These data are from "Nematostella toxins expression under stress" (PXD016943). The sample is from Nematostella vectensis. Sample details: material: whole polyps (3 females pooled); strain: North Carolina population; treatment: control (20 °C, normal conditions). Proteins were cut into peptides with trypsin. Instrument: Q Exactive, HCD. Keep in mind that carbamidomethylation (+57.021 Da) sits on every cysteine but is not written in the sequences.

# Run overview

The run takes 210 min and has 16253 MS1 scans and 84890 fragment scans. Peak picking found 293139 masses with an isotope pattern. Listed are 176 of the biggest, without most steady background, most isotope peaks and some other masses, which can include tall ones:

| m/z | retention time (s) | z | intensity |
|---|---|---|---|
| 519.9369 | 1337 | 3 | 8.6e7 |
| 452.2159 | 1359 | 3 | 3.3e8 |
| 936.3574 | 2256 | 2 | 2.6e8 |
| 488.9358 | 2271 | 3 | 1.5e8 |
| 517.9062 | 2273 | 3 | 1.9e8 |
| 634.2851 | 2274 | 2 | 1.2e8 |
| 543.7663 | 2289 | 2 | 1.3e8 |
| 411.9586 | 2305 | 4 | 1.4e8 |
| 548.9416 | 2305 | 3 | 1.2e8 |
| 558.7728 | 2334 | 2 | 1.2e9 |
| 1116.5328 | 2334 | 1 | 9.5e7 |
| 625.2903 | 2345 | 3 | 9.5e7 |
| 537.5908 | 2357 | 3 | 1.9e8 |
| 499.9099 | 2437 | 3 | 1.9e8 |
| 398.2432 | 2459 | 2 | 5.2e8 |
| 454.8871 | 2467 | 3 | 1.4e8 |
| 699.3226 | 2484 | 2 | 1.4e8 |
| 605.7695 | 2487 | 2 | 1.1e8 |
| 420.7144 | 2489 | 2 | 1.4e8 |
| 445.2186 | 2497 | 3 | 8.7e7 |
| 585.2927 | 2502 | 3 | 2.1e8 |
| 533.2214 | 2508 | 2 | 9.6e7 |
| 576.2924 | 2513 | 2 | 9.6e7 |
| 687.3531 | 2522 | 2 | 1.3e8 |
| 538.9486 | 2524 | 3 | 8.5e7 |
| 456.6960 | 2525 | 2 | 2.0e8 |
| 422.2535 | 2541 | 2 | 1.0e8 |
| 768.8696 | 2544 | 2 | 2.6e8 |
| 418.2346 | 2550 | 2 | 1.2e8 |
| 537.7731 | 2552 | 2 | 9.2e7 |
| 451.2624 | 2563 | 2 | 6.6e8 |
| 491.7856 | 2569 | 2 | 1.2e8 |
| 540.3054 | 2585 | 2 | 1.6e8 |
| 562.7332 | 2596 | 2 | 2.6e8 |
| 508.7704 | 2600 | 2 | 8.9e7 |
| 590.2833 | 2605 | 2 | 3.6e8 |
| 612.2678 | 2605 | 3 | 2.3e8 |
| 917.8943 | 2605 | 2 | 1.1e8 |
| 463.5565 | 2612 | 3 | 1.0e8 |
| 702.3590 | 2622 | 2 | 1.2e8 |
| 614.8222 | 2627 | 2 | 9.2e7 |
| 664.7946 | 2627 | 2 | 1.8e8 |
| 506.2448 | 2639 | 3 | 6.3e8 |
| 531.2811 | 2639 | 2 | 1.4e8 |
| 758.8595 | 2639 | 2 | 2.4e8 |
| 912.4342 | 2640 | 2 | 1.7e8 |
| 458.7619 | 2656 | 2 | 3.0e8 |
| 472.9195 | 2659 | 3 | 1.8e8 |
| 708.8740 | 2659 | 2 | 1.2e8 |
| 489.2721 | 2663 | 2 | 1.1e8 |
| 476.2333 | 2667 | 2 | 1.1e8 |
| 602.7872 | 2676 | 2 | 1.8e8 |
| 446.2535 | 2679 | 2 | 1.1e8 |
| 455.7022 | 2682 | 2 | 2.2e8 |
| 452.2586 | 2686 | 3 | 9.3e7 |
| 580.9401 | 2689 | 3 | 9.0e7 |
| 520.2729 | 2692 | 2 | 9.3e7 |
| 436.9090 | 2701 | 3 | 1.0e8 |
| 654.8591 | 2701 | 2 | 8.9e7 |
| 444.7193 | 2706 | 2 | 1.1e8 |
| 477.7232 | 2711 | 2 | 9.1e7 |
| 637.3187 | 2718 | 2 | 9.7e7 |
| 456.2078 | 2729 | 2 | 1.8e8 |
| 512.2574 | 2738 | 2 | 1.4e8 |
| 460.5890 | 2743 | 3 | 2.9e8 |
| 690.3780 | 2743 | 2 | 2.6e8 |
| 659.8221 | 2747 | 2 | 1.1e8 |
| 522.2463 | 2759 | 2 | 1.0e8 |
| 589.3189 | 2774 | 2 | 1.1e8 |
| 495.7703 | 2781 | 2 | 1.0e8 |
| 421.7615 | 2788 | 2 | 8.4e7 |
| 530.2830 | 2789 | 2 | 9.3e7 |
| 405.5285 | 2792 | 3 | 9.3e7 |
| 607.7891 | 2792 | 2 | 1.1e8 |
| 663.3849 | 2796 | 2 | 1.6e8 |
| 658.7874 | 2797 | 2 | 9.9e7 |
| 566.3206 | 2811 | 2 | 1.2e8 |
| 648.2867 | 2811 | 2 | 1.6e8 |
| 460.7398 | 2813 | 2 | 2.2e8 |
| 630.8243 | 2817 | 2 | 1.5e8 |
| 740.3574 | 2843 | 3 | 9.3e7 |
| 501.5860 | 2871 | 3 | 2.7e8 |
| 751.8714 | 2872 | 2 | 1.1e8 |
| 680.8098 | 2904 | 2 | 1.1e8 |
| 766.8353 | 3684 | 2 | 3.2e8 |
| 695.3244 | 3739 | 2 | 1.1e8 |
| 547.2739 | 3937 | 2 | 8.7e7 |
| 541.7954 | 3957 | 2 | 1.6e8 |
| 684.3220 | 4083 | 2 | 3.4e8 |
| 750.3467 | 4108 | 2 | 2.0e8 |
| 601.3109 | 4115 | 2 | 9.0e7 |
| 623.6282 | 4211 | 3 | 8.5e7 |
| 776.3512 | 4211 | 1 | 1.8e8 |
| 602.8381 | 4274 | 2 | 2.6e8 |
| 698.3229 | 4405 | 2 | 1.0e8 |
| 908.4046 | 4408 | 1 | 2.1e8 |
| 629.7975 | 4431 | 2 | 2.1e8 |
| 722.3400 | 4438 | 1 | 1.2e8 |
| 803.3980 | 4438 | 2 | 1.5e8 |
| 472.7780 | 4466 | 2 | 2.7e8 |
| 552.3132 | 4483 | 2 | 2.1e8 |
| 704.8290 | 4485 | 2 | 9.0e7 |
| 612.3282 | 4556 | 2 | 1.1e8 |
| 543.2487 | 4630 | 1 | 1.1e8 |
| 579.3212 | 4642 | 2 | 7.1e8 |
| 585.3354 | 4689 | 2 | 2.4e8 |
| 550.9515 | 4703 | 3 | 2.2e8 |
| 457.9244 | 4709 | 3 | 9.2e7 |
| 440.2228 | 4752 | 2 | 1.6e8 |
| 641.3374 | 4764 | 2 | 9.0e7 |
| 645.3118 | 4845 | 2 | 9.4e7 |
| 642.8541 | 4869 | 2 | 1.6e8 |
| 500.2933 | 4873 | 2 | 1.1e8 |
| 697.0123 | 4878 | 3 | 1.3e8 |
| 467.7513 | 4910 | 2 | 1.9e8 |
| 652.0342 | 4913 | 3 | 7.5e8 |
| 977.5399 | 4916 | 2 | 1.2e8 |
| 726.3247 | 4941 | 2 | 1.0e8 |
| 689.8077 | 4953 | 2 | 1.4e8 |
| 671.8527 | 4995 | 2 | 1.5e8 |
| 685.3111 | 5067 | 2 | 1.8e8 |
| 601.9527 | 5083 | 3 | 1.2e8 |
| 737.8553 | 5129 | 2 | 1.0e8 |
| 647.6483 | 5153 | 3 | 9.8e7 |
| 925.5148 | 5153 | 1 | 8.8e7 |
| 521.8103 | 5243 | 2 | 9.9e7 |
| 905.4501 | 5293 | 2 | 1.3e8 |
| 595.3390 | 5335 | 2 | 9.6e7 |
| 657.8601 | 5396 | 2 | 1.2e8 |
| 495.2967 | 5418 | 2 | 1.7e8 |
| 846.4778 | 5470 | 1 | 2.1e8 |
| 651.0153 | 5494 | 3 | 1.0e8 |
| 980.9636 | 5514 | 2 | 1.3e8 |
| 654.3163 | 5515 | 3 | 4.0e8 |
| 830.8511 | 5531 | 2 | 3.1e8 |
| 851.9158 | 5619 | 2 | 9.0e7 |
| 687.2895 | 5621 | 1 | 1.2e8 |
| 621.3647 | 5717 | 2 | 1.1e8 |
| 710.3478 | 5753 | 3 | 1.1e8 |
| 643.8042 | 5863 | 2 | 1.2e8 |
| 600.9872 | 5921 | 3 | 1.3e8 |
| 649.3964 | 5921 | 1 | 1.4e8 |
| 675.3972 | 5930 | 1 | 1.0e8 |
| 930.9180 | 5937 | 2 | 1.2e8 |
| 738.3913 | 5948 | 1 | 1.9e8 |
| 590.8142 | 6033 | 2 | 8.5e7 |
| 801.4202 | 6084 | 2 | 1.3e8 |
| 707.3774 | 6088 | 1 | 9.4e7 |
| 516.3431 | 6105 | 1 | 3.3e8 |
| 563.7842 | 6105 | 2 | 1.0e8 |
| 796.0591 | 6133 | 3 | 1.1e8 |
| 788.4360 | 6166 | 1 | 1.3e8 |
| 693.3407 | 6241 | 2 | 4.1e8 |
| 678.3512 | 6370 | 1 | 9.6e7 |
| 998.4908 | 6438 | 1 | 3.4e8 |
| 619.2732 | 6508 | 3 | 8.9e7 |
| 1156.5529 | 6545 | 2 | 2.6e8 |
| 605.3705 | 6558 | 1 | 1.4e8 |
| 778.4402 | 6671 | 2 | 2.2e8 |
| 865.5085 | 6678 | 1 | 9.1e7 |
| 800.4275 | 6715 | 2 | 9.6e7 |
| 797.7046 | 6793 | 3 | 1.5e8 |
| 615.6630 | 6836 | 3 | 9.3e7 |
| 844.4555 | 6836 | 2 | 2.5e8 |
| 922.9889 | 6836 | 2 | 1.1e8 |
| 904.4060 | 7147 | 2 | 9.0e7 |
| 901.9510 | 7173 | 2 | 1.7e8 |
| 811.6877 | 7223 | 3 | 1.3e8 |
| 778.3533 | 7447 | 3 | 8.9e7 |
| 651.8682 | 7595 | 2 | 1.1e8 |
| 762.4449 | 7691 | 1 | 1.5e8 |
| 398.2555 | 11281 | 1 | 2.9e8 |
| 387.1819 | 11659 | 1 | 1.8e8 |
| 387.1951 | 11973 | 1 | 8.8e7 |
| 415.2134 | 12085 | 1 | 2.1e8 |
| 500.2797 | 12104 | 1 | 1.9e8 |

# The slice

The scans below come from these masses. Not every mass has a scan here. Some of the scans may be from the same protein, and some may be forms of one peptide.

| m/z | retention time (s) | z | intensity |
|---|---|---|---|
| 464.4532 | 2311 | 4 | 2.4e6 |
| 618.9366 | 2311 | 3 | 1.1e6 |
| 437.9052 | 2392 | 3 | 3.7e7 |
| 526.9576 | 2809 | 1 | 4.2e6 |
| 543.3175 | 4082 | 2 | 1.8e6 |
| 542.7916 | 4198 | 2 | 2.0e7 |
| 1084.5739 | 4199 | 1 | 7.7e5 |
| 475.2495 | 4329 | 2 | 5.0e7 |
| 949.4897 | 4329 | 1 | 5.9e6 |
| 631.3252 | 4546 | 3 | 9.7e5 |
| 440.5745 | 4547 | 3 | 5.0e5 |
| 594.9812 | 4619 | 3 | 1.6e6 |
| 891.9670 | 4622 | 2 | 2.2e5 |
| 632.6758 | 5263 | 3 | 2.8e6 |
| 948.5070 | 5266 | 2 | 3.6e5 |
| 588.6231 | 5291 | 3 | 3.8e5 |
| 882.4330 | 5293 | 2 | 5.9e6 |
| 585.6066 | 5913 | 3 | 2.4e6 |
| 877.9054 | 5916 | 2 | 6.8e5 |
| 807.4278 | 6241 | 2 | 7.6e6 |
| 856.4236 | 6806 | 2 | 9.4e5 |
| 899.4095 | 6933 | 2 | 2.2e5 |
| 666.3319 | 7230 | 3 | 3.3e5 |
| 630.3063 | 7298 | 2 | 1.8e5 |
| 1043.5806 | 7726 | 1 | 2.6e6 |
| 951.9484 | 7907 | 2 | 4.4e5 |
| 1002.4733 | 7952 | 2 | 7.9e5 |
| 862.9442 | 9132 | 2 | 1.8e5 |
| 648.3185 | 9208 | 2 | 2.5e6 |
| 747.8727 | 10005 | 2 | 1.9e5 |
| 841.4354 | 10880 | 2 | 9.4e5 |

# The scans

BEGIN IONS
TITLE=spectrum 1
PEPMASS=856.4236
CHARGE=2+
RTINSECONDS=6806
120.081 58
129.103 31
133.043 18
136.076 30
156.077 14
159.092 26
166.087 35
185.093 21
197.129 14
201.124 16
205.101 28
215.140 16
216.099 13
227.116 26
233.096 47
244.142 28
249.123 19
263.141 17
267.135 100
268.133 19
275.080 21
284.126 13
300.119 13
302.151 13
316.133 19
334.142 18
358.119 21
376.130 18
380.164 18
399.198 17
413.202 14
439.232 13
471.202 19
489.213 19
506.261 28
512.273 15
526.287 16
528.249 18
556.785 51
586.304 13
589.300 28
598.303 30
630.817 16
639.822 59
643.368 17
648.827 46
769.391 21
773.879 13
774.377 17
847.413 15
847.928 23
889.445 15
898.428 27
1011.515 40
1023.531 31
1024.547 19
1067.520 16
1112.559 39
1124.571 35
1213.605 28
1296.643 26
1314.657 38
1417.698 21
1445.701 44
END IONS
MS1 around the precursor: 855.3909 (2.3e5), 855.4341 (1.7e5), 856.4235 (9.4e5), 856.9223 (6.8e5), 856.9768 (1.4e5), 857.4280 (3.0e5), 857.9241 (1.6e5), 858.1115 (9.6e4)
Peak identities: y1 at 166.087; y2 at 267.135; b2 at 244.142; b7 at 769.391; b8 at 898.428; b9 at 1011.515; b9(2+) at 506.261; b10 at 1112.559; b10(2+) at 556.785; b11 at 1213.605; b12 at 1314.657; b13 at 1445.701; b14(2+) at 773.879; y2-18 at 249.123; y3-18 at 380.164; b2-17 at 227.116; b11-18(2+) at 598.303; b12-18 at 1296.643; b12-18(2+) at 648.827; a13 at 1417.698; prec-18(2+) at 847.413; int LT-18 at 197.129; int TM-28 at 205.101; int LT at 215.140; int TM at 233.096; int PGE at 284.126; int TTM-18 at 316.133; int TTM at 334.142; F immonium at 120.081; b14(2+) M+1 at 774.377
Best hit: SRPGELEELTTTMTF (confidence 0.99)
Source protein: FERM domain-containing protein (NEMVEDRAFT_v1g21807, A7SJJ3)

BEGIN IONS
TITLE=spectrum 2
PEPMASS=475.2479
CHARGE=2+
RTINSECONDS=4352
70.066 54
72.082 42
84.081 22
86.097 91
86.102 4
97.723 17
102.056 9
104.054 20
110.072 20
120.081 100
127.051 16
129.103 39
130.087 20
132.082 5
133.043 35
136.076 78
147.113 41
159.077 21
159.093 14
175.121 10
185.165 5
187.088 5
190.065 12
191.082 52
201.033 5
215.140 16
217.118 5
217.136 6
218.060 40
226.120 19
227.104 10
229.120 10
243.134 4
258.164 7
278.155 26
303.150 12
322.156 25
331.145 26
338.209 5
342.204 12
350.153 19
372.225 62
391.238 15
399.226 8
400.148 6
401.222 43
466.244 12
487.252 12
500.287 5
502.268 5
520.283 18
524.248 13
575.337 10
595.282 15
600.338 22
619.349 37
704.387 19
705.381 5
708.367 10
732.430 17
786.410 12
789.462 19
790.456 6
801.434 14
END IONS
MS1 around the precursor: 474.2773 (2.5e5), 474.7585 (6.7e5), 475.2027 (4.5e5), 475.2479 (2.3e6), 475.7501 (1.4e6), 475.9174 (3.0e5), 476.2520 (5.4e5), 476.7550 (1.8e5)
Peak identities: y1 at 147.113; y3 at 372.225; y4 at 487.252; y5 at 600.338; y6 at 786.410; b2 at 350.153; y1-18 at 129.103; y1-17 at 130.087; a2 at 322.156; prec-18(2+) at 466.244; P immonium at 70.066; K-17 immonium at 84.081; L/I immonium at 86.097; Y immonium at 136.076; W immonium at 159.093
Best hit: YWLDPQK (confidence 0.98)
Source protein: FERM domain-containing protein (NEMVEDRAFT_v1g21807, A7SJJ3)

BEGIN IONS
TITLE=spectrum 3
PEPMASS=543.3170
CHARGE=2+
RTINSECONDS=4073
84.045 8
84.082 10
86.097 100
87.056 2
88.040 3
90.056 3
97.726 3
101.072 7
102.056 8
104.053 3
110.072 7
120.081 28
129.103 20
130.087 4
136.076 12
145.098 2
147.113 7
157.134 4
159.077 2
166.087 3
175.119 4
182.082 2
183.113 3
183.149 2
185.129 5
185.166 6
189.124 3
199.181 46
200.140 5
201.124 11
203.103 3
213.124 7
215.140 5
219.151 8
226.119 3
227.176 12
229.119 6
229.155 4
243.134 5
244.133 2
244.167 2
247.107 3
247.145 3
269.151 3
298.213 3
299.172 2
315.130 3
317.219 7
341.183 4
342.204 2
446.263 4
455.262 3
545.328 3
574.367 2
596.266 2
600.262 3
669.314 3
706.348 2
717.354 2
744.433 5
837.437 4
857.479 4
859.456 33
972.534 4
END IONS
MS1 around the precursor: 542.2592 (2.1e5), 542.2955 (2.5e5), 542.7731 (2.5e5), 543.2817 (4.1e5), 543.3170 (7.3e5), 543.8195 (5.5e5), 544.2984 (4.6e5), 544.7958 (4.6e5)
Peak identities: y1 at 147.113; y3 at 317.219; y4 at 446.263; y5 at 545.328; y7 at 744.433; y8 at 859.456; y9 at 972.534; b2 at 227.176; b3 at 342.204; y1-18 at 129.103; y1-17 at 130.087; a2 at 199.181; int ID-28 at 201.124; int ID at 229.119; int AQV at 299.172; int DAQ at 315.130; E-18 immonium at 84.045; K-17 immonium at 84.082; L/I immonium at 86.097; D immonium at 88.040; Q immonium at 101.072; E immonium at 102.056
Best hit: LIDAQVEGIK (confidence 0.99)
Source protein: Phospholipase B-like (NEMVEDRAFT_v1g167825, A7S8R6)

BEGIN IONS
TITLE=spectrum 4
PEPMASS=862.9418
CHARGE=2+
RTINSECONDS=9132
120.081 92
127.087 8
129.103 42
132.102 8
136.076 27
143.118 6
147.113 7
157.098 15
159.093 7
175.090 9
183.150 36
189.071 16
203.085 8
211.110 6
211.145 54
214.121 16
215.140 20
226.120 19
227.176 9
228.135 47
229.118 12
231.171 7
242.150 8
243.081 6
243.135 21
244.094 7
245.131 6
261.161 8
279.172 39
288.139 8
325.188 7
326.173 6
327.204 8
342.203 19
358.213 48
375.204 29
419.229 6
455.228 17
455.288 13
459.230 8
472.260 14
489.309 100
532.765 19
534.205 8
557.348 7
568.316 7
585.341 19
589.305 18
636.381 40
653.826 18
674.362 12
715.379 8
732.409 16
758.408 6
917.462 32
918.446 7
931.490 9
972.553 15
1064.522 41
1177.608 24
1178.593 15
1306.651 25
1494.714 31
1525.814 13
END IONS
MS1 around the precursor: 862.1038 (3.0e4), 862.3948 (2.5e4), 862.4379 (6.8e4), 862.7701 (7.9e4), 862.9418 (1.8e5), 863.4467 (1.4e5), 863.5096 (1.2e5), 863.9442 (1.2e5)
Peak identities: y1 at 132.102; y2 at 231.171; y4 at 419.229; b6 at 674.362; b8 at 917.462; b8(2+) at 459.230; b9 at 1064.522; b9(2+) at 532.765; b10 at 1177.608; b10(2+) at 589.305; b11 at 1306.651; b11(2+) at 653.826; b13 at 1494.714; int MGV at 288.139; F immonium at 120.081
Best hit: RAAFDIDQFLEMGVI (confidence 0.99)
Source protein: Uncharacterized protein (NEMVEDRAFT_v1g243450, A7S7W7)

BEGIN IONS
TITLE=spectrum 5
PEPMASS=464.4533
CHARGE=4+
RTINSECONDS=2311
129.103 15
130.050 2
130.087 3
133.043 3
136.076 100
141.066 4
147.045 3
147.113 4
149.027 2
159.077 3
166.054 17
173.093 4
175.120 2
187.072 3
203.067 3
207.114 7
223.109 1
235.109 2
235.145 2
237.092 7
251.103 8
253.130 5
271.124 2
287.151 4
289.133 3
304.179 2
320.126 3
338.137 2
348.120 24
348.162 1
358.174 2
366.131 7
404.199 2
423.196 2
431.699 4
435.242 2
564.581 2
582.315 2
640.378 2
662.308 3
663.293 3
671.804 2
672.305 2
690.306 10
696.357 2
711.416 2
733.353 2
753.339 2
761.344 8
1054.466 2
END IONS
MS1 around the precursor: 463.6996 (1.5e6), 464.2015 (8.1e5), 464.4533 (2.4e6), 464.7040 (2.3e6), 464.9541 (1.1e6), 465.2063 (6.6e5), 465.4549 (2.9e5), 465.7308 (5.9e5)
Peak identities: y1 at 147.113; y3 at 435.242; y4 at 582.315; y5 at 696.357; y8 at 1054.466; y10(2+) at 671.804; y11(2+) at 753.339; y13(3+) at 564.581; b2 at 235.109; y1-18 at 129.103; y1-17 at 130.087; y6-18(2+) at 404.199; y10-17(2+) at 663.293; a2 at 207.114; int AD-28 at 159.077; int AD at 187.072; int CK at 289.133; int KND at 358.174; C(cam) immonium at 133.043; Y immonium at 136.076; y10(2+) M+1 at 672.305
Best hit: YADYCKNDENFCKK (confidence 0.99)
Source protein: Phospholipase B-like (NEMVEDRAFT_v1g167825, A7S8R6)

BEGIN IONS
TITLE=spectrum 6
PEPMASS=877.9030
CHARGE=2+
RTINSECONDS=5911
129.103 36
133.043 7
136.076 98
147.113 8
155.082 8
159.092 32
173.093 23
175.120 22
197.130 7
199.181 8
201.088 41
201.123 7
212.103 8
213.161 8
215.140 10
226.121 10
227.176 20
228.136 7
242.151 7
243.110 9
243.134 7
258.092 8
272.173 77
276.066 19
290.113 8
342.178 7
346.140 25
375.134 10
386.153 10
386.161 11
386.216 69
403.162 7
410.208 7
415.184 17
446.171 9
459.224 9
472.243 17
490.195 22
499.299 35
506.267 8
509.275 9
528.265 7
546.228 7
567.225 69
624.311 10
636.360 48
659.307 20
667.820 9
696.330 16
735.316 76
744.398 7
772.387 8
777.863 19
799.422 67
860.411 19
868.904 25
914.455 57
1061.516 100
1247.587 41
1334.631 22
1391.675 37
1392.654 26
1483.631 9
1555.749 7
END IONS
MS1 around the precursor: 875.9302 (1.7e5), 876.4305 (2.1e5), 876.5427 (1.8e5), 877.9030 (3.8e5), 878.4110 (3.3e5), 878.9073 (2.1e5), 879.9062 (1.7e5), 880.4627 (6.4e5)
Peak identities: y1 at 175.120; y2 at 272.173; y3 at 386.216; y4 at 499.299; y5 at 636.360; y6 at 799.422; y7 at 914.455; y8 at 1061.516; y10 at 1334.631; y10(2+) at 667.820; y11(2+) at 696.330; y12(2+) at 777.863; b2 at 201.088; b12 at 1483.631; y10-17(2+) at 659.307; b3-18 at 346.140; b4-18 at 403.162; b5-18 at 490.195; a2 at 173.093; prec-18(2+) at 868.904; int NP at 212.103; int LN at 228.136; Y immonium at 136.076; W immonium at 159.092
Best hit: EAYGSWFDYHLNPR (confidence 0.99)
Source protein: Phospholipase B-like (NEMVEDRAFT_v1g167825, A7S8R6)

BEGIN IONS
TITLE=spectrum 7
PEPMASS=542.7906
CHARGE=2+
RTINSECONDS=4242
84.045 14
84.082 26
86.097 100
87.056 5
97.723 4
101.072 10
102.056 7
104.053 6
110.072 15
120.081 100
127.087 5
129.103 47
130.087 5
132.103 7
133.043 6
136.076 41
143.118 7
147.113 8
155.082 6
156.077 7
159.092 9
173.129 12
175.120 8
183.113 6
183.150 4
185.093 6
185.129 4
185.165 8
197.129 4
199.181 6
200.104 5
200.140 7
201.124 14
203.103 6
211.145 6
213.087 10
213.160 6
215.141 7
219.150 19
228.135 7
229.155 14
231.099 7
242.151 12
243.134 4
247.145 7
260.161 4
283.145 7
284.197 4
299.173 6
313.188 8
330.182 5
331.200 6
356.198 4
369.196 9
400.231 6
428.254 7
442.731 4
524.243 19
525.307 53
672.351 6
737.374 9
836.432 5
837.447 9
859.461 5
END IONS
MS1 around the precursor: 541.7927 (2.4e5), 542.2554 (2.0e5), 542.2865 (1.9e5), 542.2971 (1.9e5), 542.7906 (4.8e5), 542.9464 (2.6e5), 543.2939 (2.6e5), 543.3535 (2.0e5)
Peak identities: y1 at 147.113; y3 at 331.200; y4 at 428.254; y5 at 525.307; y7 at 737.374; y7(2+) at 369.196; y8(2+) at 442.731; b2 at 201.124; y1-18 at 129.103; y1-17 at 130.087; y3-18 at 313.188; b2-18 at 183.113; b3-18 at 330.182; a2 at 173.129; int PS at 185.093; int PD at 213.087; K-17 immonium at 84.082; L/I immonium at 86.097; F immonium at 120.081
Best hit: LSFPDPPPSK (confidence 0.99)
Source protein: FERM domain-containing protein (NEMVEDRAFT_v1g21807, A7SJJ3)

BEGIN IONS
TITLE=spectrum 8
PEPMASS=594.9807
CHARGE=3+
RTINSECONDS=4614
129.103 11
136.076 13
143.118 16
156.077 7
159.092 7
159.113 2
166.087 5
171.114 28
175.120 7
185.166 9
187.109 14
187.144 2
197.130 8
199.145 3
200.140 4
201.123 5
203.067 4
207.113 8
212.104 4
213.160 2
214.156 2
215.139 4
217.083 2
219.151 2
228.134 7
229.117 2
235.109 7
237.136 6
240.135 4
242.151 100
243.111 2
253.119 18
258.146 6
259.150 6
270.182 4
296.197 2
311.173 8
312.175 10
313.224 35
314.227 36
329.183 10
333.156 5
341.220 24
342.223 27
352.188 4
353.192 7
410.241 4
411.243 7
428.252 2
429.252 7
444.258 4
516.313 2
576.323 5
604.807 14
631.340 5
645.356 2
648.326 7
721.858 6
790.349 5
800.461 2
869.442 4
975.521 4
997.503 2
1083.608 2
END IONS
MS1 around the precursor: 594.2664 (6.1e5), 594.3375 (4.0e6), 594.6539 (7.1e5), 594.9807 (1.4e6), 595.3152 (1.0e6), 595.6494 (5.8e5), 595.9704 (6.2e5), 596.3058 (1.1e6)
Peak identities: y1 at 175.120; y4 at 516.313; y5 at 645.356; y7 at 869.442; y8 at 997.503; y10(2+) at 604.807; y11(2+) at 648.326; y12(2+) at 721.858; b3 at 242.151; b4 at 341.220; a3 at 214.156; a4 at 313.224; int GLV at 270.182
Best hit: AGLVFSPNQSHELVER (confidence 0.99)
Source protein: FERM domain-containing protein (NEMVEDRAFT_v1g21807, A7SJJ3)

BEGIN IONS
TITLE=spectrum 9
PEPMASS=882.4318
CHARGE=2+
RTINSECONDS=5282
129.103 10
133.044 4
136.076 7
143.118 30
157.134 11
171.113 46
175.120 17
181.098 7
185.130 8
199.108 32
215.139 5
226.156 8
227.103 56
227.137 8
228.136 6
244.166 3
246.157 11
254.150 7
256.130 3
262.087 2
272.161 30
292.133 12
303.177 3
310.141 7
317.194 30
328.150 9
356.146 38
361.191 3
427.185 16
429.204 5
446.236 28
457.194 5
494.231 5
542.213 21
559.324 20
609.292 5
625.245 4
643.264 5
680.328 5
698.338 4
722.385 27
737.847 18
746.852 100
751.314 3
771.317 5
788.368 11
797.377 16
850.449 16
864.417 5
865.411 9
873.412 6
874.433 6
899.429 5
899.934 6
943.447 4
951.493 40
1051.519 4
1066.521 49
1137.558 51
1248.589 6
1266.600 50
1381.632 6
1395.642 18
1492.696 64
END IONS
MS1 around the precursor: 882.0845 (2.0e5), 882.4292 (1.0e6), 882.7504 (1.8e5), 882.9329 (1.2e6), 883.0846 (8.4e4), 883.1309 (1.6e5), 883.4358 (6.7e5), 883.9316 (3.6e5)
Peak identities: y1 at 175.120; y2 at 246.157; y3 at 317.194; y4 at 446.236; y5 at 559.324; y6 at 722.385; y7 at 850.449; y8 at 951.493; y9 at 1066.521; y10 at 1137.558; y11 at 1266.600; y12 at 1395.642; y13 at 1492.696; y13(2+) at 746.852; y14(2+) at 797.377; b2 at 171.113; b3 at 272.161; b7 at 698.338; y11-18 at 1248.589; y13-18(2+) at 737.847; y14-18(2+) at 788.368; b3-18 at 254.150; b6-18 at 609.292; b7-18 at 680.328; a2 at 143.118; a3 at 244.166; int TP-18 at 181.098; int TP at 199.108; int LT at 215.139; int PE at 227.103; int QY at 292.133; int TPE-18 at 310.141; int TPE at 328.150; int PEE at 356.146; int PEEA at 427.185; int TPEE at 457.194; int PEEAD at 542.213; int PEEADT at 643.264; Y immonium at 136.076
Best hit: GLTPEEADTQYLEAAR (confidence 0.99)
Source protein: FERM domain-containing protein (NEMVEDRAFT_v1g21807, A7SJJ3)

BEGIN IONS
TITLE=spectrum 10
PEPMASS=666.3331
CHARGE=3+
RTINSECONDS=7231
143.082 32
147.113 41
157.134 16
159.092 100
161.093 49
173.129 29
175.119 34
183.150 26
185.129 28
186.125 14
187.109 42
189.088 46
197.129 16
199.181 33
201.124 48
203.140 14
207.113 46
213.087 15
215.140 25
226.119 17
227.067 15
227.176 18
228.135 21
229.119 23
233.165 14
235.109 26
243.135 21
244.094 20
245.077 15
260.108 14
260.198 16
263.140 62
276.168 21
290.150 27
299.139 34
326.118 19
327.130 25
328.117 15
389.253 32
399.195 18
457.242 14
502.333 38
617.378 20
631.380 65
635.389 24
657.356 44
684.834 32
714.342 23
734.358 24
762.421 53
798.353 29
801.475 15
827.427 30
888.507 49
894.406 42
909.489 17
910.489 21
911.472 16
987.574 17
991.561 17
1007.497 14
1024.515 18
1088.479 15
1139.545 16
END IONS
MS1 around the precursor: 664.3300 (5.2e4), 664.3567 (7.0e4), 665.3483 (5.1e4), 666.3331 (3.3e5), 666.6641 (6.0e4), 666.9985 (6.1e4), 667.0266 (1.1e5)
Peak identities: y1 at 175.119; y2 at 276.168; y3 at 389.253; y4 at 502.333; y5 at 631.380; y6 at 762.421; y7 at 909.489; y8 at 1024.515; y9 at 1139.545; b2 at 189.088; y3-18(2+) at 186.125; y8-17 at 1007.497; a2 at 161.093
Best hit: STGDGKVNVDDFMEILTR (confidence 0.99)
Source protein: Uncharacterized protein (NEMVEDRAFT_v1g243450, A7S7W7)

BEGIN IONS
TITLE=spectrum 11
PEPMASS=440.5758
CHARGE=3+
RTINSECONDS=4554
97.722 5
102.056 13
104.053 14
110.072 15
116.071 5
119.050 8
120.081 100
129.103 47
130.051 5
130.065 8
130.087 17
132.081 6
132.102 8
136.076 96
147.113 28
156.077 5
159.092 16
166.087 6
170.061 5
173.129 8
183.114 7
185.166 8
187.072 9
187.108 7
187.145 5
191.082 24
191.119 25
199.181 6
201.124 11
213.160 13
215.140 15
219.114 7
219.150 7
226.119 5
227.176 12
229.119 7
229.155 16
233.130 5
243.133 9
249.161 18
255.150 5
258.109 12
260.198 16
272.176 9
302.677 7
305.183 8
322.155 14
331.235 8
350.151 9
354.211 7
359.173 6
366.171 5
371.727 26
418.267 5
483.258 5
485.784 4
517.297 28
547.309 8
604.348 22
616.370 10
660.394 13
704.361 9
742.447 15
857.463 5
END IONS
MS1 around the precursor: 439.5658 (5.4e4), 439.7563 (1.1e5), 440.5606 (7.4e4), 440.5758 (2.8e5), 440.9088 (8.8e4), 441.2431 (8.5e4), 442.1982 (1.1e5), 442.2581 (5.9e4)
Against scan 2, this peptide measures about 370.22 Da heavier. The peaks in common include scan 2's b2 and y1. Moved by the same mass: scan 2's y3 to 742.447 (y6 here).
Peak identities: y1 at 147.113; y2 at 260.198; y6 at 742.447; y6(2+) at 371.727; y8(2+) at 485.784; b2 at 350.151; y1-18 at 129.103; y1-17 at 130.087; a2 at 322.155; int PQKE at 483.258; E immonium at 102.056; Y immonium at 136.076; W immonium at 159.092
Best hit: YWLDPQKEIK (confidence 0.99)
Source protein: FERM domain-containing protein (NEMVEDRAFT_v1g21807, A7SJJ3)

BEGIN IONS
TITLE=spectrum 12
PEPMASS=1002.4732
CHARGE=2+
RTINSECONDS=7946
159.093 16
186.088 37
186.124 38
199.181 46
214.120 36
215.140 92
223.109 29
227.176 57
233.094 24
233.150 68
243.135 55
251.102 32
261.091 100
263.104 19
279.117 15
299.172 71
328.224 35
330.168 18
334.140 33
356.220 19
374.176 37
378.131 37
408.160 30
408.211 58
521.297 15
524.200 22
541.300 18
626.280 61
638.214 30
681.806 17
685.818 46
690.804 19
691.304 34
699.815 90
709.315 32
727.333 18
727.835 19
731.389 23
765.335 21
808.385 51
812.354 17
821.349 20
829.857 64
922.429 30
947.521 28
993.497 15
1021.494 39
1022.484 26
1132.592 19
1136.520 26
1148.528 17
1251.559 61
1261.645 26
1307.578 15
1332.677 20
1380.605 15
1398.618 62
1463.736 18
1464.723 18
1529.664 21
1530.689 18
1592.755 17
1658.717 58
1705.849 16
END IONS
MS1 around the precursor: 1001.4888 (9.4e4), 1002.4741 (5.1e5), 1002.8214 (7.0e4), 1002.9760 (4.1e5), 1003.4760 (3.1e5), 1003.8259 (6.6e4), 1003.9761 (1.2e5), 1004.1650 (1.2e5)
Peak identities: y2 at 233.150; b2 at 251.102; b5 at 524.200; b7 at 709.315; b8 at 808.385; b9 at 922.429; b10 at 1021.494; b11 at 1136.520; b12 at 1251.559; b12(2+) at 626.280; b13 at 1398.618; b13(2+) at 699.815; b14 at 1529.664; b14(2+) at 765.335; b15 at 1658.717; b15(2+) at 829.857; y2-18 at 215.140; y3-18 at 328.224; b2-18 at 233.094; b3-18 at 334.140; b7-18 at 691.304; b13-18 at 1380.605; b13-18(2+) at 690.804; b15-17(2+) at 821.349; a2 at 223.109; a10 at 993.497; int GK at 186.124; int IL-28 at 199.181; int VN at 214.120; int IL at 227.176; int EI at 243.135; int ME at 261.091; int DF at 263.104; int FM at 279.117; int EIL at 356.220; int MEI at 374.176; int DDF at 378.131; int FME at 408.160
Best hit: YSTGDGKVNVDDFMEILT (confidence 0.99)
Source protein: Uncharacterized protein (NEMVEDRAFT_v1g243450, A7S7W7)

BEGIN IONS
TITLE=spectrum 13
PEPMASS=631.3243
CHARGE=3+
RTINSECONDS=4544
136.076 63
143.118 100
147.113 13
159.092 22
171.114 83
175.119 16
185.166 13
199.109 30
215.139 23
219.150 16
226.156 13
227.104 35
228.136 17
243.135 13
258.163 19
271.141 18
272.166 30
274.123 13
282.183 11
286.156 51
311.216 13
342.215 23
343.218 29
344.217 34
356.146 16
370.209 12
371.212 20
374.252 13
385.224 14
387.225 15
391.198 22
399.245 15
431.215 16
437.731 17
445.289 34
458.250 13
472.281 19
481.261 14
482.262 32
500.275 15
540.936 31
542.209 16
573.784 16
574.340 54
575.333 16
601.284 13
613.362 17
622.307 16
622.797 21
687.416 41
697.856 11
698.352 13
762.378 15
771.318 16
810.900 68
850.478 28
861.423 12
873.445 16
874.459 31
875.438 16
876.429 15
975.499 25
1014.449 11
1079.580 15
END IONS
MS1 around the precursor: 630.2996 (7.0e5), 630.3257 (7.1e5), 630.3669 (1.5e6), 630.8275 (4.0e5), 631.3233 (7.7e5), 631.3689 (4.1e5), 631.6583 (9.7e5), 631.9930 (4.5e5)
Relative to scan 9, this peptide measures about 128.10 Da heavier. Recurring here: that scan's b2 and b3. Moved by the same mass: scan 9's y2 to 374.252 (y3 here), y3 to 445.289 (y4 here), y4 to 574.340 (y5 here), y5 to 687.416 (y6 here), y6 to 850.478 (y7 here).
Peak identities: y1 at 147.113; y3 at 374.252; y4 at 445.289; y5 at 574.340; y6 at 687.416; y6(2+) at 344.217; y7 at 850.478; y9 at 1079.580; y12(2+) at 697.856; y13(2+) at 762.378; y14(2+) at 810.900; y14(3+) at 540.936; y15(2+) at 861.423; b2 at 171.114; b3 at 272.166; y8-17(2+) at 481.261; a2 at 143.118; int TP at 199.109; int LT at 215.139; int PE at 227.104; int LE at 243.135; int PEE at 356.146; int PEEAD at 542.209; Y immonium at 136.076; y12(2+) M+1 at 698.352
Best hit: GLTPEEADTQYLEAARK (confidence 0.99)
Source protein: FERM domain-containing protein (NEMVEDRAFT_v1g21807, A7SJJ3)

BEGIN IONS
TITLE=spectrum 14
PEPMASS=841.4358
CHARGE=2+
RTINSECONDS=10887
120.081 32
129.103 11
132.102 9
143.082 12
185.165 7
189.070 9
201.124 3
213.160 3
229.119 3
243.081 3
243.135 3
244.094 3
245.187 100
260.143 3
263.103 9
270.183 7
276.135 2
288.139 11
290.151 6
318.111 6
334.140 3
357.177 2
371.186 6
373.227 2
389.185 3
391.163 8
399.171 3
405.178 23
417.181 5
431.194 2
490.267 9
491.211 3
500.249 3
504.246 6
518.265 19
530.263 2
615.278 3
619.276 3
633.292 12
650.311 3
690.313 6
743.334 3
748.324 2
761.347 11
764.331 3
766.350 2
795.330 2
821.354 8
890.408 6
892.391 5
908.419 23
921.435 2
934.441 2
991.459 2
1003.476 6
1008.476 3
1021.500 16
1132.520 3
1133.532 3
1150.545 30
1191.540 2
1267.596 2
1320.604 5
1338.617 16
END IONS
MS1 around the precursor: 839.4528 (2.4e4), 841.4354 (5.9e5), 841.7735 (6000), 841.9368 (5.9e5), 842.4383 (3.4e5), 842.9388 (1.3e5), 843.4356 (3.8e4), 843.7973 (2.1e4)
Peak identities: y1 at 132.102; y2 at 245.187; b2 at 143.082; b3 at 290.151; b4 at 405.178; b5 at 518.265; b6 at 633.292; b7 at 761.347; b8 at 908.419; b9 at 1021.500; b10 at 1150.545; b12 at 1338.617; b5-18 at 500.249; b6-18 at 615.278; b7-18 at 743.334; b8-18 at 890.408; b12-18 at 1320.604; a5 at 490.267; int VI-28 at 185.165; int MG at 189.070; int DI-28 at 201.124; int VI at 213.160; int DI at 229.119; int LE at 243.135; int DQ at 244.094; int FD at 263.103; int GVI at 270.183; int QF at 276.135; int MGV at 288.139; int EMG at 318.111; int AFD at 334.140; int IDQ at 357.177; int DQF at 391.163; int EMGV at 417.181; int LEMG at 431.194; int IDQF at 504.246; F immonium at 120.081
Best hit: AAFDIDQFLEMGVIL (confidence 0.99)
Source protein: Uncharacterized protein (NEMVEDRAFT_v1g243450, A7S7W7)

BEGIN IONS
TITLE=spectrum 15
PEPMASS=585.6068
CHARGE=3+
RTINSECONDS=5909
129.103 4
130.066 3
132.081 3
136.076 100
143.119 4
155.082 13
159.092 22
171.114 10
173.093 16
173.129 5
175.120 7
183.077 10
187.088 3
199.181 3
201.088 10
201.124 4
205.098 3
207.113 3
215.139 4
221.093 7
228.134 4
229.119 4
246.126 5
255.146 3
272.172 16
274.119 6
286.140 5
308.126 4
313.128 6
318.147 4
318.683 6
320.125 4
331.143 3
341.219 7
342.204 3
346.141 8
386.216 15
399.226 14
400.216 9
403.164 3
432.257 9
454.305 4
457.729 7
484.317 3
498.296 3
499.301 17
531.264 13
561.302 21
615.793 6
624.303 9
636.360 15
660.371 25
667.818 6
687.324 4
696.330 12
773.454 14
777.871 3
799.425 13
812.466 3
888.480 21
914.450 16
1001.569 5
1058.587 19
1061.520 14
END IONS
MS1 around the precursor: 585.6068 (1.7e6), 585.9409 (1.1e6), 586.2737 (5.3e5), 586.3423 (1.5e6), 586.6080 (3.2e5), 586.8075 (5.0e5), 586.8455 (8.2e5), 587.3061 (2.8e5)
The same neutral mass as scan 6, in a different charge state and at about the same time. Shared peaks include that scan's y3, y4, y5, y6, y7, y8, y10(2+) and y11(2+).
Peak identities: y1 at 175.120; y2 at 272.172; y3 at 386.216; y4 at 499.301; y5 at 636.360; y5(2+) at 318.683; y6 at 799.425; y6(2+) at 400.216; y7 at 914.450; y7(2+) at 457.729; y8 at 1061.520; y8(2+) at 531.264; y9(2+) at 624.303; y10(2+) at 667.818; y11(2+) at 696.330; b2 at 201.088; y2-17 at 255.146; y9-17(2+) at 615.793; y11-18(2+) at 687.324; b2-18 at 183.077; b3-18 at 346.141; b4-18 at 403.164; a2 at 173.093; int YG at 221.093; int LN at 228.134; int SW-28 at 246.126; int SW at 274.119; int YGS at 308.126; int GSW-18 at 313.128; int GSW at 331.143; Y immonium at 136.076; W immonium at 159.092
Best hit: EAYGSWFDYHLNPR (confidence 0.99)
Source protein: Phospholipase B-like (NEMVEDRAFT_v1g167825, A7S8R6)

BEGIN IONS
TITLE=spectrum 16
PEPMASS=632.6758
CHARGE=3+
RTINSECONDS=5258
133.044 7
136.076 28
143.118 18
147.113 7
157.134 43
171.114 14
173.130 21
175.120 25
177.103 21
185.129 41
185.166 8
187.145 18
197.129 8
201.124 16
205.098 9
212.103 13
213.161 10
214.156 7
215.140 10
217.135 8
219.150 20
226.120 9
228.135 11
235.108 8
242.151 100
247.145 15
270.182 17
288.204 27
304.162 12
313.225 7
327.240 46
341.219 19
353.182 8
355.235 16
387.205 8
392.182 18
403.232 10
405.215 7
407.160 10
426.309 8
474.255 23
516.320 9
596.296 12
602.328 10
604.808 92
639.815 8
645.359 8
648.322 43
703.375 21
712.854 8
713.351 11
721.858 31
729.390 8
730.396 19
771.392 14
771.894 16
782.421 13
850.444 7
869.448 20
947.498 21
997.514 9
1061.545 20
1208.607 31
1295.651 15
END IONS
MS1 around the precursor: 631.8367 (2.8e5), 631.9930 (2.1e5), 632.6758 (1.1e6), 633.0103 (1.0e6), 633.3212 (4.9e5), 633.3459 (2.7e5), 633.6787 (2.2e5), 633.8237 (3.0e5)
Against scan 8, this peptide measures about 113.09 Da heavier. Recurring here: scan 8's y1, y4, y5, y7, y8, y10(2+), y11(2+) and y12(2+). Shifted by that mass: that scan's b3 to 355.235 (b4 here).
Peak identities: y1 at 175.120; y2 at 304.162; y3 at 403.232; y4 at 516.320; y5 at 645.359; y6 at 782.421; y7 at 869.448; y8 at 997.514; y10 at 1208.607; y10(2+) at 604.808; y11(2+) at 648.322; y12(2+) at 721.858; y13(2+) at 771.392; b2 at 185.129; b3 at 242.151; b4 at 355.235; y10-17(2+) at 596.296; y11-17(2+) at 639.815; y12-18(2+) at 712.854; y12-17(2+) at 713.351; a2 at 157.134; a3 at 214.156; a4 at 327.240; int GL-28 at 143.118; int GL at 171.114; int LV-28 at 185.166; int PN at 212.103; int LV at 213.161; int VF-28 at 219.150; int FS at 235.108; int VF at 247.145; int GLV at 270.182; int AGLV at 341.219; y13(2+) M+1 at 771.894
Best hit: LAGLVFSPNQSHELVER (confidence 0.99)
Source protein: FERM domain-containing protein (NEMVEDRAFT_v1g21807, A7SJJ3)

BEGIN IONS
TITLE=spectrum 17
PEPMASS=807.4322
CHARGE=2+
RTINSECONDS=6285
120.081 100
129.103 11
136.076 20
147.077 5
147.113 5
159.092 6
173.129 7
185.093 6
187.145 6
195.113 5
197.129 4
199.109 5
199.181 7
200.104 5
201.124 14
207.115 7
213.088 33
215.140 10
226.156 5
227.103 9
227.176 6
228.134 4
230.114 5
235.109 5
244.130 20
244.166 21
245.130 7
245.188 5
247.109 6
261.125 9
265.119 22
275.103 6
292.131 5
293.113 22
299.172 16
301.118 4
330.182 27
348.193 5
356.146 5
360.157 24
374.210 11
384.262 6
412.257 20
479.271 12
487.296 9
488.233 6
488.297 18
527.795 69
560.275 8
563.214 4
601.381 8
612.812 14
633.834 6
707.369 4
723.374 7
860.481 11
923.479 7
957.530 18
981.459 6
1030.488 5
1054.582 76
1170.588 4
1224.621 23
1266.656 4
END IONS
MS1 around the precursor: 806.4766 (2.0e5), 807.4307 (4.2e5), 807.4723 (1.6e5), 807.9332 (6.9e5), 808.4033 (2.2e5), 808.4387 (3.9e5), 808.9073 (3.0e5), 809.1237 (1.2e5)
Against scan 7, this peptide measures about 529.28 Da heavier. Shared peaks include scan 7's b2. Shifted by that mass, divided by the ion's charge: that scan's y3 to 860.481 (y8 here), y4 to 957.530 (y9 here), y5 to 1054.582 (y10 here), y7 to 1266.656 (y12 here), y7(2+) to 633.834 (y12(2+) here).
Peak identities: y2 at 245.188; y8 at 860.481; y9 at 957.530; y9(2+) at 479.271; y10 at 1054.582; y10(2+) at 527.795; y12 at 1266.656; y12(2+) at 633.834; y13(2+) at 707.369; b2 at 201.124; b3 at 348.193; b5 at 560.275; y2-18 at 227.176; b3-18 at 330.182; a2 at 173.129; int PS at 185.093; int PP at 195.113; int SF-28 at 207.115; int PD at 213.088; int SF at 235.109; int FP at 245.130; int FPD at 360.157; F immonium at 120.081
Best hit: LSFPDPPPSKTDSLL (confidence 0.85)
Source protein: FERM domain-containing protein (NEMVEDRAFT_v1g21807, A7SJJ3)

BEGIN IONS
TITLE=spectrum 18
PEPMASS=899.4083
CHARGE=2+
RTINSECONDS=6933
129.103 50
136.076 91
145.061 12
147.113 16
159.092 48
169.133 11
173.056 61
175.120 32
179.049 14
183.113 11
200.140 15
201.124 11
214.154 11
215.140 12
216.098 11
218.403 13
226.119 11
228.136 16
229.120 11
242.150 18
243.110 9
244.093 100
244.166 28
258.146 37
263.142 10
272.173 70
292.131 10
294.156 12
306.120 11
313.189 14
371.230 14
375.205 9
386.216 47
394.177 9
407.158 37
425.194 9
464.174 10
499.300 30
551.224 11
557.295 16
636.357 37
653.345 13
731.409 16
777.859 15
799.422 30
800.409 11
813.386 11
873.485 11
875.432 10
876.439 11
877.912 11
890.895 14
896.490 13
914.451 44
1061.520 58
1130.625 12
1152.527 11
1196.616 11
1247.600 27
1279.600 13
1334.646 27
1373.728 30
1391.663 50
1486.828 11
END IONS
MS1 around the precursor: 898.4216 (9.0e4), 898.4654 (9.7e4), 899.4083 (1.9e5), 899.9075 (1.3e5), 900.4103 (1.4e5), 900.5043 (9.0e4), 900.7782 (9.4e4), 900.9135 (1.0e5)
Relative to scan 15, the neutral mass is about 43.00 Da heavier. Shared peaks include scan 15's y1, y2, y3, y4, y5, y6, y7 and y8. Moved by the same mass: that scan's b2 to 244.093.
Peak identities: y1 at 175.120; y2 at 272.173; y3 at 386.216; y4 at 499.300; y5 at 636.357; y6 at 799.422; y7 at 914.451; y8 at 1061.520; y9 at 1247.600; y11 at 1391.663; y12(2+) at 777.859; y13(2+) at 813.386; b1 at 173.056; b2 at 244.093; b3 at 407.158; b4 at 464.174; a1 at 145.061; a2 at 216.098; prec-17(2+) at 890.895; int LN-28 at 200.140; int LN at 228.136; int AYG at 292.131; Y immonium at 136.076; W immonium at 159.092
Best hit: [Carbamyl]-EAYGSWFDYHLNPR (confidence 0.90)
Source protein: Phospholipase B-like (NEMVEDRAFT_v1g167825, A7S8R6)

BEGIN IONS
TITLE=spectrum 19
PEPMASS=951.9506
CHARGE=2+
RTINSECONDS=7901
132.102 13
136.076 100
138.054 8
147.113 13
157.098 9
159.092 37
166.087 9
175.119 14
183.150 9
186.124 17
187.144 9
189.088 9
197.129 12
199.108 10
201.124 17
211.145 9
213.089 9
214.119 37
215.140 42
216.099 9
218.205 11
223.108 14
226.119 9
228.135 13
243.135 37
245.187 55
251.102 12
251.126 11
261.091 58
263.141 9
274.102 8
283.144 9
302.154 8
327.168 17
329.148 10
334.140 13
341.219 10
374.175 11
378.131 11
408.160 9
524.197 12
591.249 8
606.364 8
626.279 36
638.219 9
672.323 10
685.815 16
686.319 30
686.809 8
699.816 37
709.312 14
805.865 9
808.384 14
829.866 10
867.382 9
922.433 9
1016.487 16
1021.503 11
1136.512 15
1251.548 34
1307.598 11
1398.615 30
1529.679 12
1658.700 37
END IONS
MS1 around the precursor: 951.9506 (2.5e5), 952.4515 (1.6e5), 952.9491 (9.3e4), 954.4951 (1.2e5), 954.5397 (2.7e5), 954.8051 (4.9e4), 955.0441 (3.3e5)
Against scan 12, this peptide measures about 101.05 Da lighter. The peaks in common include scan 12's b11, b12, b12(2+), b13, b13(2+), b14, b15 and b15(2+). Moved by the same mass: that scan's y2 to 132.102 (y1 here).
Peak identities: y1 at 132.102; y2 at 245.187; b2 at 251.102; b5 at 524.197; b7 at 709.312; b8 at 808.384; b9 at 922.433; b10 at 1021.503; b11 at 1136.512; b12 at 1251.548; b12(2+) at 626.279; b13 at 1398.615; b13(2+) at 699.816; b14 at 1529.679; b15 at 1658.700; b15(2+) at 829.866; b3-18 at 334.140; a2 at 223.108; int GK at 186.124; int ST at 189.088; int VN at 214.119; int EI-28 at 215.140; int EI at 243.135; int ME at 261.091; int TGD at 274.102; int NVD at 329.148; int MEI at 374.175; int DDF at 378.131; int FME at 408.160; Y immonium at 136.076
Best hit: YSTGDGKVNVDDFMEIL (confidence 0.99)
Source protein: Uncharacterized protein (NEMVEDRAFT_v1g243450, A7S7W7)

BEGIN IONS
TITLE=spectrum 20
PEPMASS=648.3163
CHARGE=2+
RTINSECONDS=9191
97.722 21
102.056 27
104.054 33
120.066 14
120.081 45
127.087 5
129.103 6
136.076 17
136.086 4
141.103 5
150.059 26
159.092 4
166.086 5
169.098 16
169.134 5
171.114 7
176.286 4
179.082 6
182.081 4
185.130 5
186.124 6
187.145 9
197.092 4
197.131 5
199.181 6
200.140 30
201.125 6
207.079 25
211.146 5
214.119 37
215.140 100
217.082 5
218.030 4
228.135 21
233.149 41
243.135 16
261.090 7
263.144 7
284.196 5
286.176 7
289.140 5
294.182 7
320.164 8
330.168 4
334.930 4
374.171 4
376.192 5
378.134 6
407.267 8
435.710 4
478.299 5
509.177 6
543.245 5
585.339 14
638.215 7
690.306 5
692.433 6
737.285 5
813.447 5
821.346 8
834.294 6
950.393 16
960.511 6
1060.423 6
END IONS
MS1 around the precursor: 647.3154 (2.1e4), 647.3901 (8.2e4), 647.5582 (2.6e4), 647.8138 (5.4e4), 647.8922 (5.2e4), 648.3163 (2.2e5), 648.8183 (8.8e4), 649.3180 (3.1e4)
Relative to scan 12, this peptide measures about 708.31 Da lighter. The peaks in common include that scan's y2. Shifted by that mass: scan 12's b9 to 214.119 (b2 here), b12 to 543.245 (b5 here), b13 to 690.306 (b6 here), b14 to 821.346 (b7 here), b15 to 950.393 (b8 here).
Peak identities: y1 at 120.066; y2 at 233.149; b2 at 214.119; b5 at 543.245; b6 at 690.306; b7 at 821.346; b8 at 950.393; y1-18 at 102.056; y2-18 at 215.140; b2-17 at 197.092; a2 at 186.124; int EI at 243.135; int ME at 261.090; M immonium at 104.054; F immonium at 120.081
Best hit: VNVDDFMEILT (confidence 0.99)
Source protein: Uncharacterized protein (NEMVEDRAFT_v1g243450, A7S7W7)

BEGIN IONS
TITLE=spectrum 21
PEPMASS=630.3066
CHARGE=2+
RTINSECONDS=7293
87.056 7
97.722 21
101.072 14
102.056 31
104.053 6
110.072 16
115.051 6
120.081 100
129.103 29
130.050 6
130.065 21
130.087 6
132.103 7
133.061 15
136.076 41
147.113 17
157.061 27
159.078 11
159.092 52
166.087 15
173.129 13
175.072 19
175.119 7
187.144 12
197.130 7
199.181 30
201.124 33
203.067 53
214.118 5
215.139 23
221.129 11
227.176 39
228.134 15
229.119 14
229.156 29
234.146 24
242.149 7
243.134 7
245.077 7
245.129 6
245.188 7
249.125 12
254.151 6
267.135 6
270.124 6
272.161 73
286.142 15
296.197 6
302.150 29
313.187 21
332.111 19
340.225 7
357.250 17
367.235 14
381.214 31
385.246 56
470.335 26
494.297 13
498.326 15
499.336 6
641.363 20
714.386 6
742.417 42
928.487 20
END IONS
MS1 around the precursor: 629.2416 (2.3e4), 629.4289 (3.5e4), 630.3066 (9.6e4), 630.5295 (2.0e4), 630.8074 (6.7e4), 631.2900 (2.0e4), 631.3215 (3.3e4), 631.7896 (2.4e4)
Peak identities: y1 at 147.113; y2 at 234.146; y3 at 381.214; y4 at 494.297; y5 at 641.363; y6 at 742.417; y7 at 928.487; b2 at 203.067; b3 at 332.111; y1-18 at 129.103; y1-17 at 130.087; a2 at 175.072; E immonium at 102.056; F immonium at 120.081; W immonium at 159.092
Best hit: SDEWTFLFSK (confidence 0.99)
Source protein: Phospholipase B-like (NEMVEDRAFT_v1g167825, A7S8R6)

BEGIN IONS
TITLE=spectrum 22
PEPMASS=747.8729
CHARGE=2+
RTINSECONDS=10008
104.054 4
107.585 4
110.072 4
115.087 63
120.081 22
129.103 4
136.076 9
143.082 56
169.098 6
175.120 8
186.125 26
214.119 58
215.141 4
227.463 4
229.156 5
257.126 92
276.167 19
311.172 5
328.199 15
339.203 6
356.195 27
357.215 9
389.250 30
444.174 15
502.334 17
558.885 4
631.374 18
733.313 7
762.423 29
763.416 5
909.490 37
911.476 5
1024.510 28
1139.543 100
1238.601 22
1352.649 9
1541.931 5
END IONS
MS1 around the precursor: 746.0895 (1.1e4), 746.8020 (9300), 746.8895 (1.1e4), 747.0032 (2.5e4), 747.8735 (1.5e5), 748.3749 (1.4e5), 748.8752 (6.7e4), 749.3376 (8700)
Against scan 10, the neutral mass is about 502.25 Da lighter. Shared peaks include that scan's y2, y3, y4, y5, y6, y7, y8 and y9.
Peak identities: y1 at 175.120; y2 at 276.167; y3 at 389.250; y4 at 502.334; y5 at 631.374; y6 at 762.423; y7 at 909.490; y8 at 1024.510; y9 at 1139.543; y10 at 1238.601; y11 at 1352.649; b1 at 143.082; b2 at 257.126; b3 at 356.195; b6 at 733.313; a1 at 115.087; a3 at 328.199; int NV-28 at 186.125; int NV at 214.119; int LT at 215.141; int NVDD at 444.174; M immonium at 104.054; F immonium at 120.081
Best hit: [Carbamyl]-VNVDDFMEILTR (confidence 0.90)
Source protein: Uncharacterized protein (NEMVEDRAFT_v1g243450, A7S7W7)

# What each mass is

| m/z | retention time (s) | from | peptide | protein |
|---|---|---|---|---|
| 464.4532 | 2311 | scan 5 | YADYCKNDENFCKK | Phospholipase B-like (A7S8R6) |
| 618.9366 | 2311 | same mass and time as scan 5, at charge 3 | YADYCKNDENFCKK | Phospholipase B-like (A7S8R6) |
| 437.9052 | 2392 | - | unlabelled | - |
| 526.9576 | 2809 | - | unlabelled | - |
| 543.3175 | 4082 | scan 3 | LIDAQVEGIK | Phospholipase B-like (A7S8R6) |
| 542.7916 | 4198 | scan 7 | LSFPDPPPSK | FERM domain-containing protein (A7SJJ3) |
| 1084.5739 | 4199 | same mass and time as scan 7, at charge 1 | LSFPDPPPSK | FERM domain-containing protein (A7SJJ3) |
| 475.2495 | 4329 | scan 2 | YWLDPQK | FERM domain-containing protein (A7SJJ3) |
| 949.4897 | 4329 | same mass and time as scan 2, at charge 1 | YWLDPQK | FERM domain-containing protein (A7SJJ3) |
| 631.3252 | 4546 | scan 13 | GLTPEEADTQYLEAARK | FERM domain-containing protein (A7SJJ3) |
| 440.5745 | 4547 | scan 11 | YWLDPQKEIK | FERM domain-containing protein (A7SJJ3) |
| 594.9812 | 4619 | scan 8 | AGLVFSPNQSHELVER | FERM domain-containing protein (A7SJJ3) |
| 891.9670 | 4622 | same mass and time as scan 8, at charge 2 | AGLVFSPNQSHELVER | FERM domain-containing protein (A7SJJ3) |
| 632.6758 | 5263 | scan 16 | LAGLVFSPNQSHELVER | FERM domain-containing protein (A7SJJ3) |
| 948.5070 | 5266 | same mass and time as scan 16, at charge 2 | LAGLVFSPNQSHELVER | FERM domain-containing protein (A7SJJ3) |
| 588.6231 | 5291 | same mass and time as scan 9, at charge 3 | GLTPEEADTQYLEAAR | FERM domain-containing protein (A7SJJ3) |
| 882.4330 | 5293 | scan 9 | GLTPEEADTQYLEAAR | FERM domain-containing protein (A7SJJ3) |
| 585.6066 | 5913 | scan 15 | EAYGSWFDYHLNPR | Phospholipase B-like (A7S8R6) |
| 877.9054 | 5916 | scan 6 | EAYGSWFDYHLNPR | Phospholipase B-like (A7S8R6) |
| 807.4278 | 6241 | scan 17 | LSFPDPPPSKTDSLL | FERM domain-containing protein (A7SJJ3) |
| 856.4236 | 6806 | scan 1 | SRPGELEELTTTMTF | FERM domain-containing protein (A7SJJ3) |
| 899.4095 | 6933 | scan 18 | [Carbamyl]-EAYGSWFDYHLNPR | Phospholipase B-like (A7S8R6) |
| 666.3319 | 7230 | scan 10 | STGDGKVNVDDFMEILTR | Uncharacterized protein (A7S7W7) |
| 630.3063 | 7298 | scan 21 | SDEWTFLFSK | Phospholipase B-like (A7S8R6) |
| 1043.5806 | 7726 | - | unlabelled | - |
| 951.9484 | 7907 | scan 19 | YSTGDGKVNVDDFMEIL | Uncharacterized protein (A7S7W7) |
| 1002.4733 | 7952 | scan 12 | YSTGDGKVNVDDFMEILT | Uncharacterized protein (A7S7W7) |
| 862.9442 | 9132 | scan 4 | RAAFDIDQFLEMGVI | Uncharacterized protein (A7S7W7) |
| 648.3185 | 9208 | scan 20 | VNVDDFMEILT | Uncharacterized protein (A7S7W7) |
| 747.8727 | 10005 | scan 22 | [Carbamyl]-VNVDDFMEILTR | Uncharacterized protein (A7S7W7) |
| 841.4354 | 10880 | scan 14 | AAFDIDQFLEMGVIL | Uncharacterized protein (A7S7W7) |

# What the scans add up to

- Scans 1, 2, 7, 8, 9, 11, 13, 16 and 17: 9 peptides of FERM domain-containing protein (NEMVEDRAFT_v1g21807, A7SJJ3). These scans cover residues 37-46, 124-140, 150-166, 225-239 and 263-277 of its 316 residues.
- Scans 3, 5, 6, 15, 18 and 21: 4 peptides of Phospholipase B-like (NEMVEDRAFT_v1g167825, A7S8R6). These scans cover residues 97-110, 140-149, 288-297 and 373-386 of its 511 residues.
- Scans 4, 10, 12, 14, 19, 20 and 22: 7 peptides of Uncharacterized protein (NEMVEDRAFT_v1g243450, A7S7W7). These scans cover residues 627-645 and 663-678 of its 678 residues.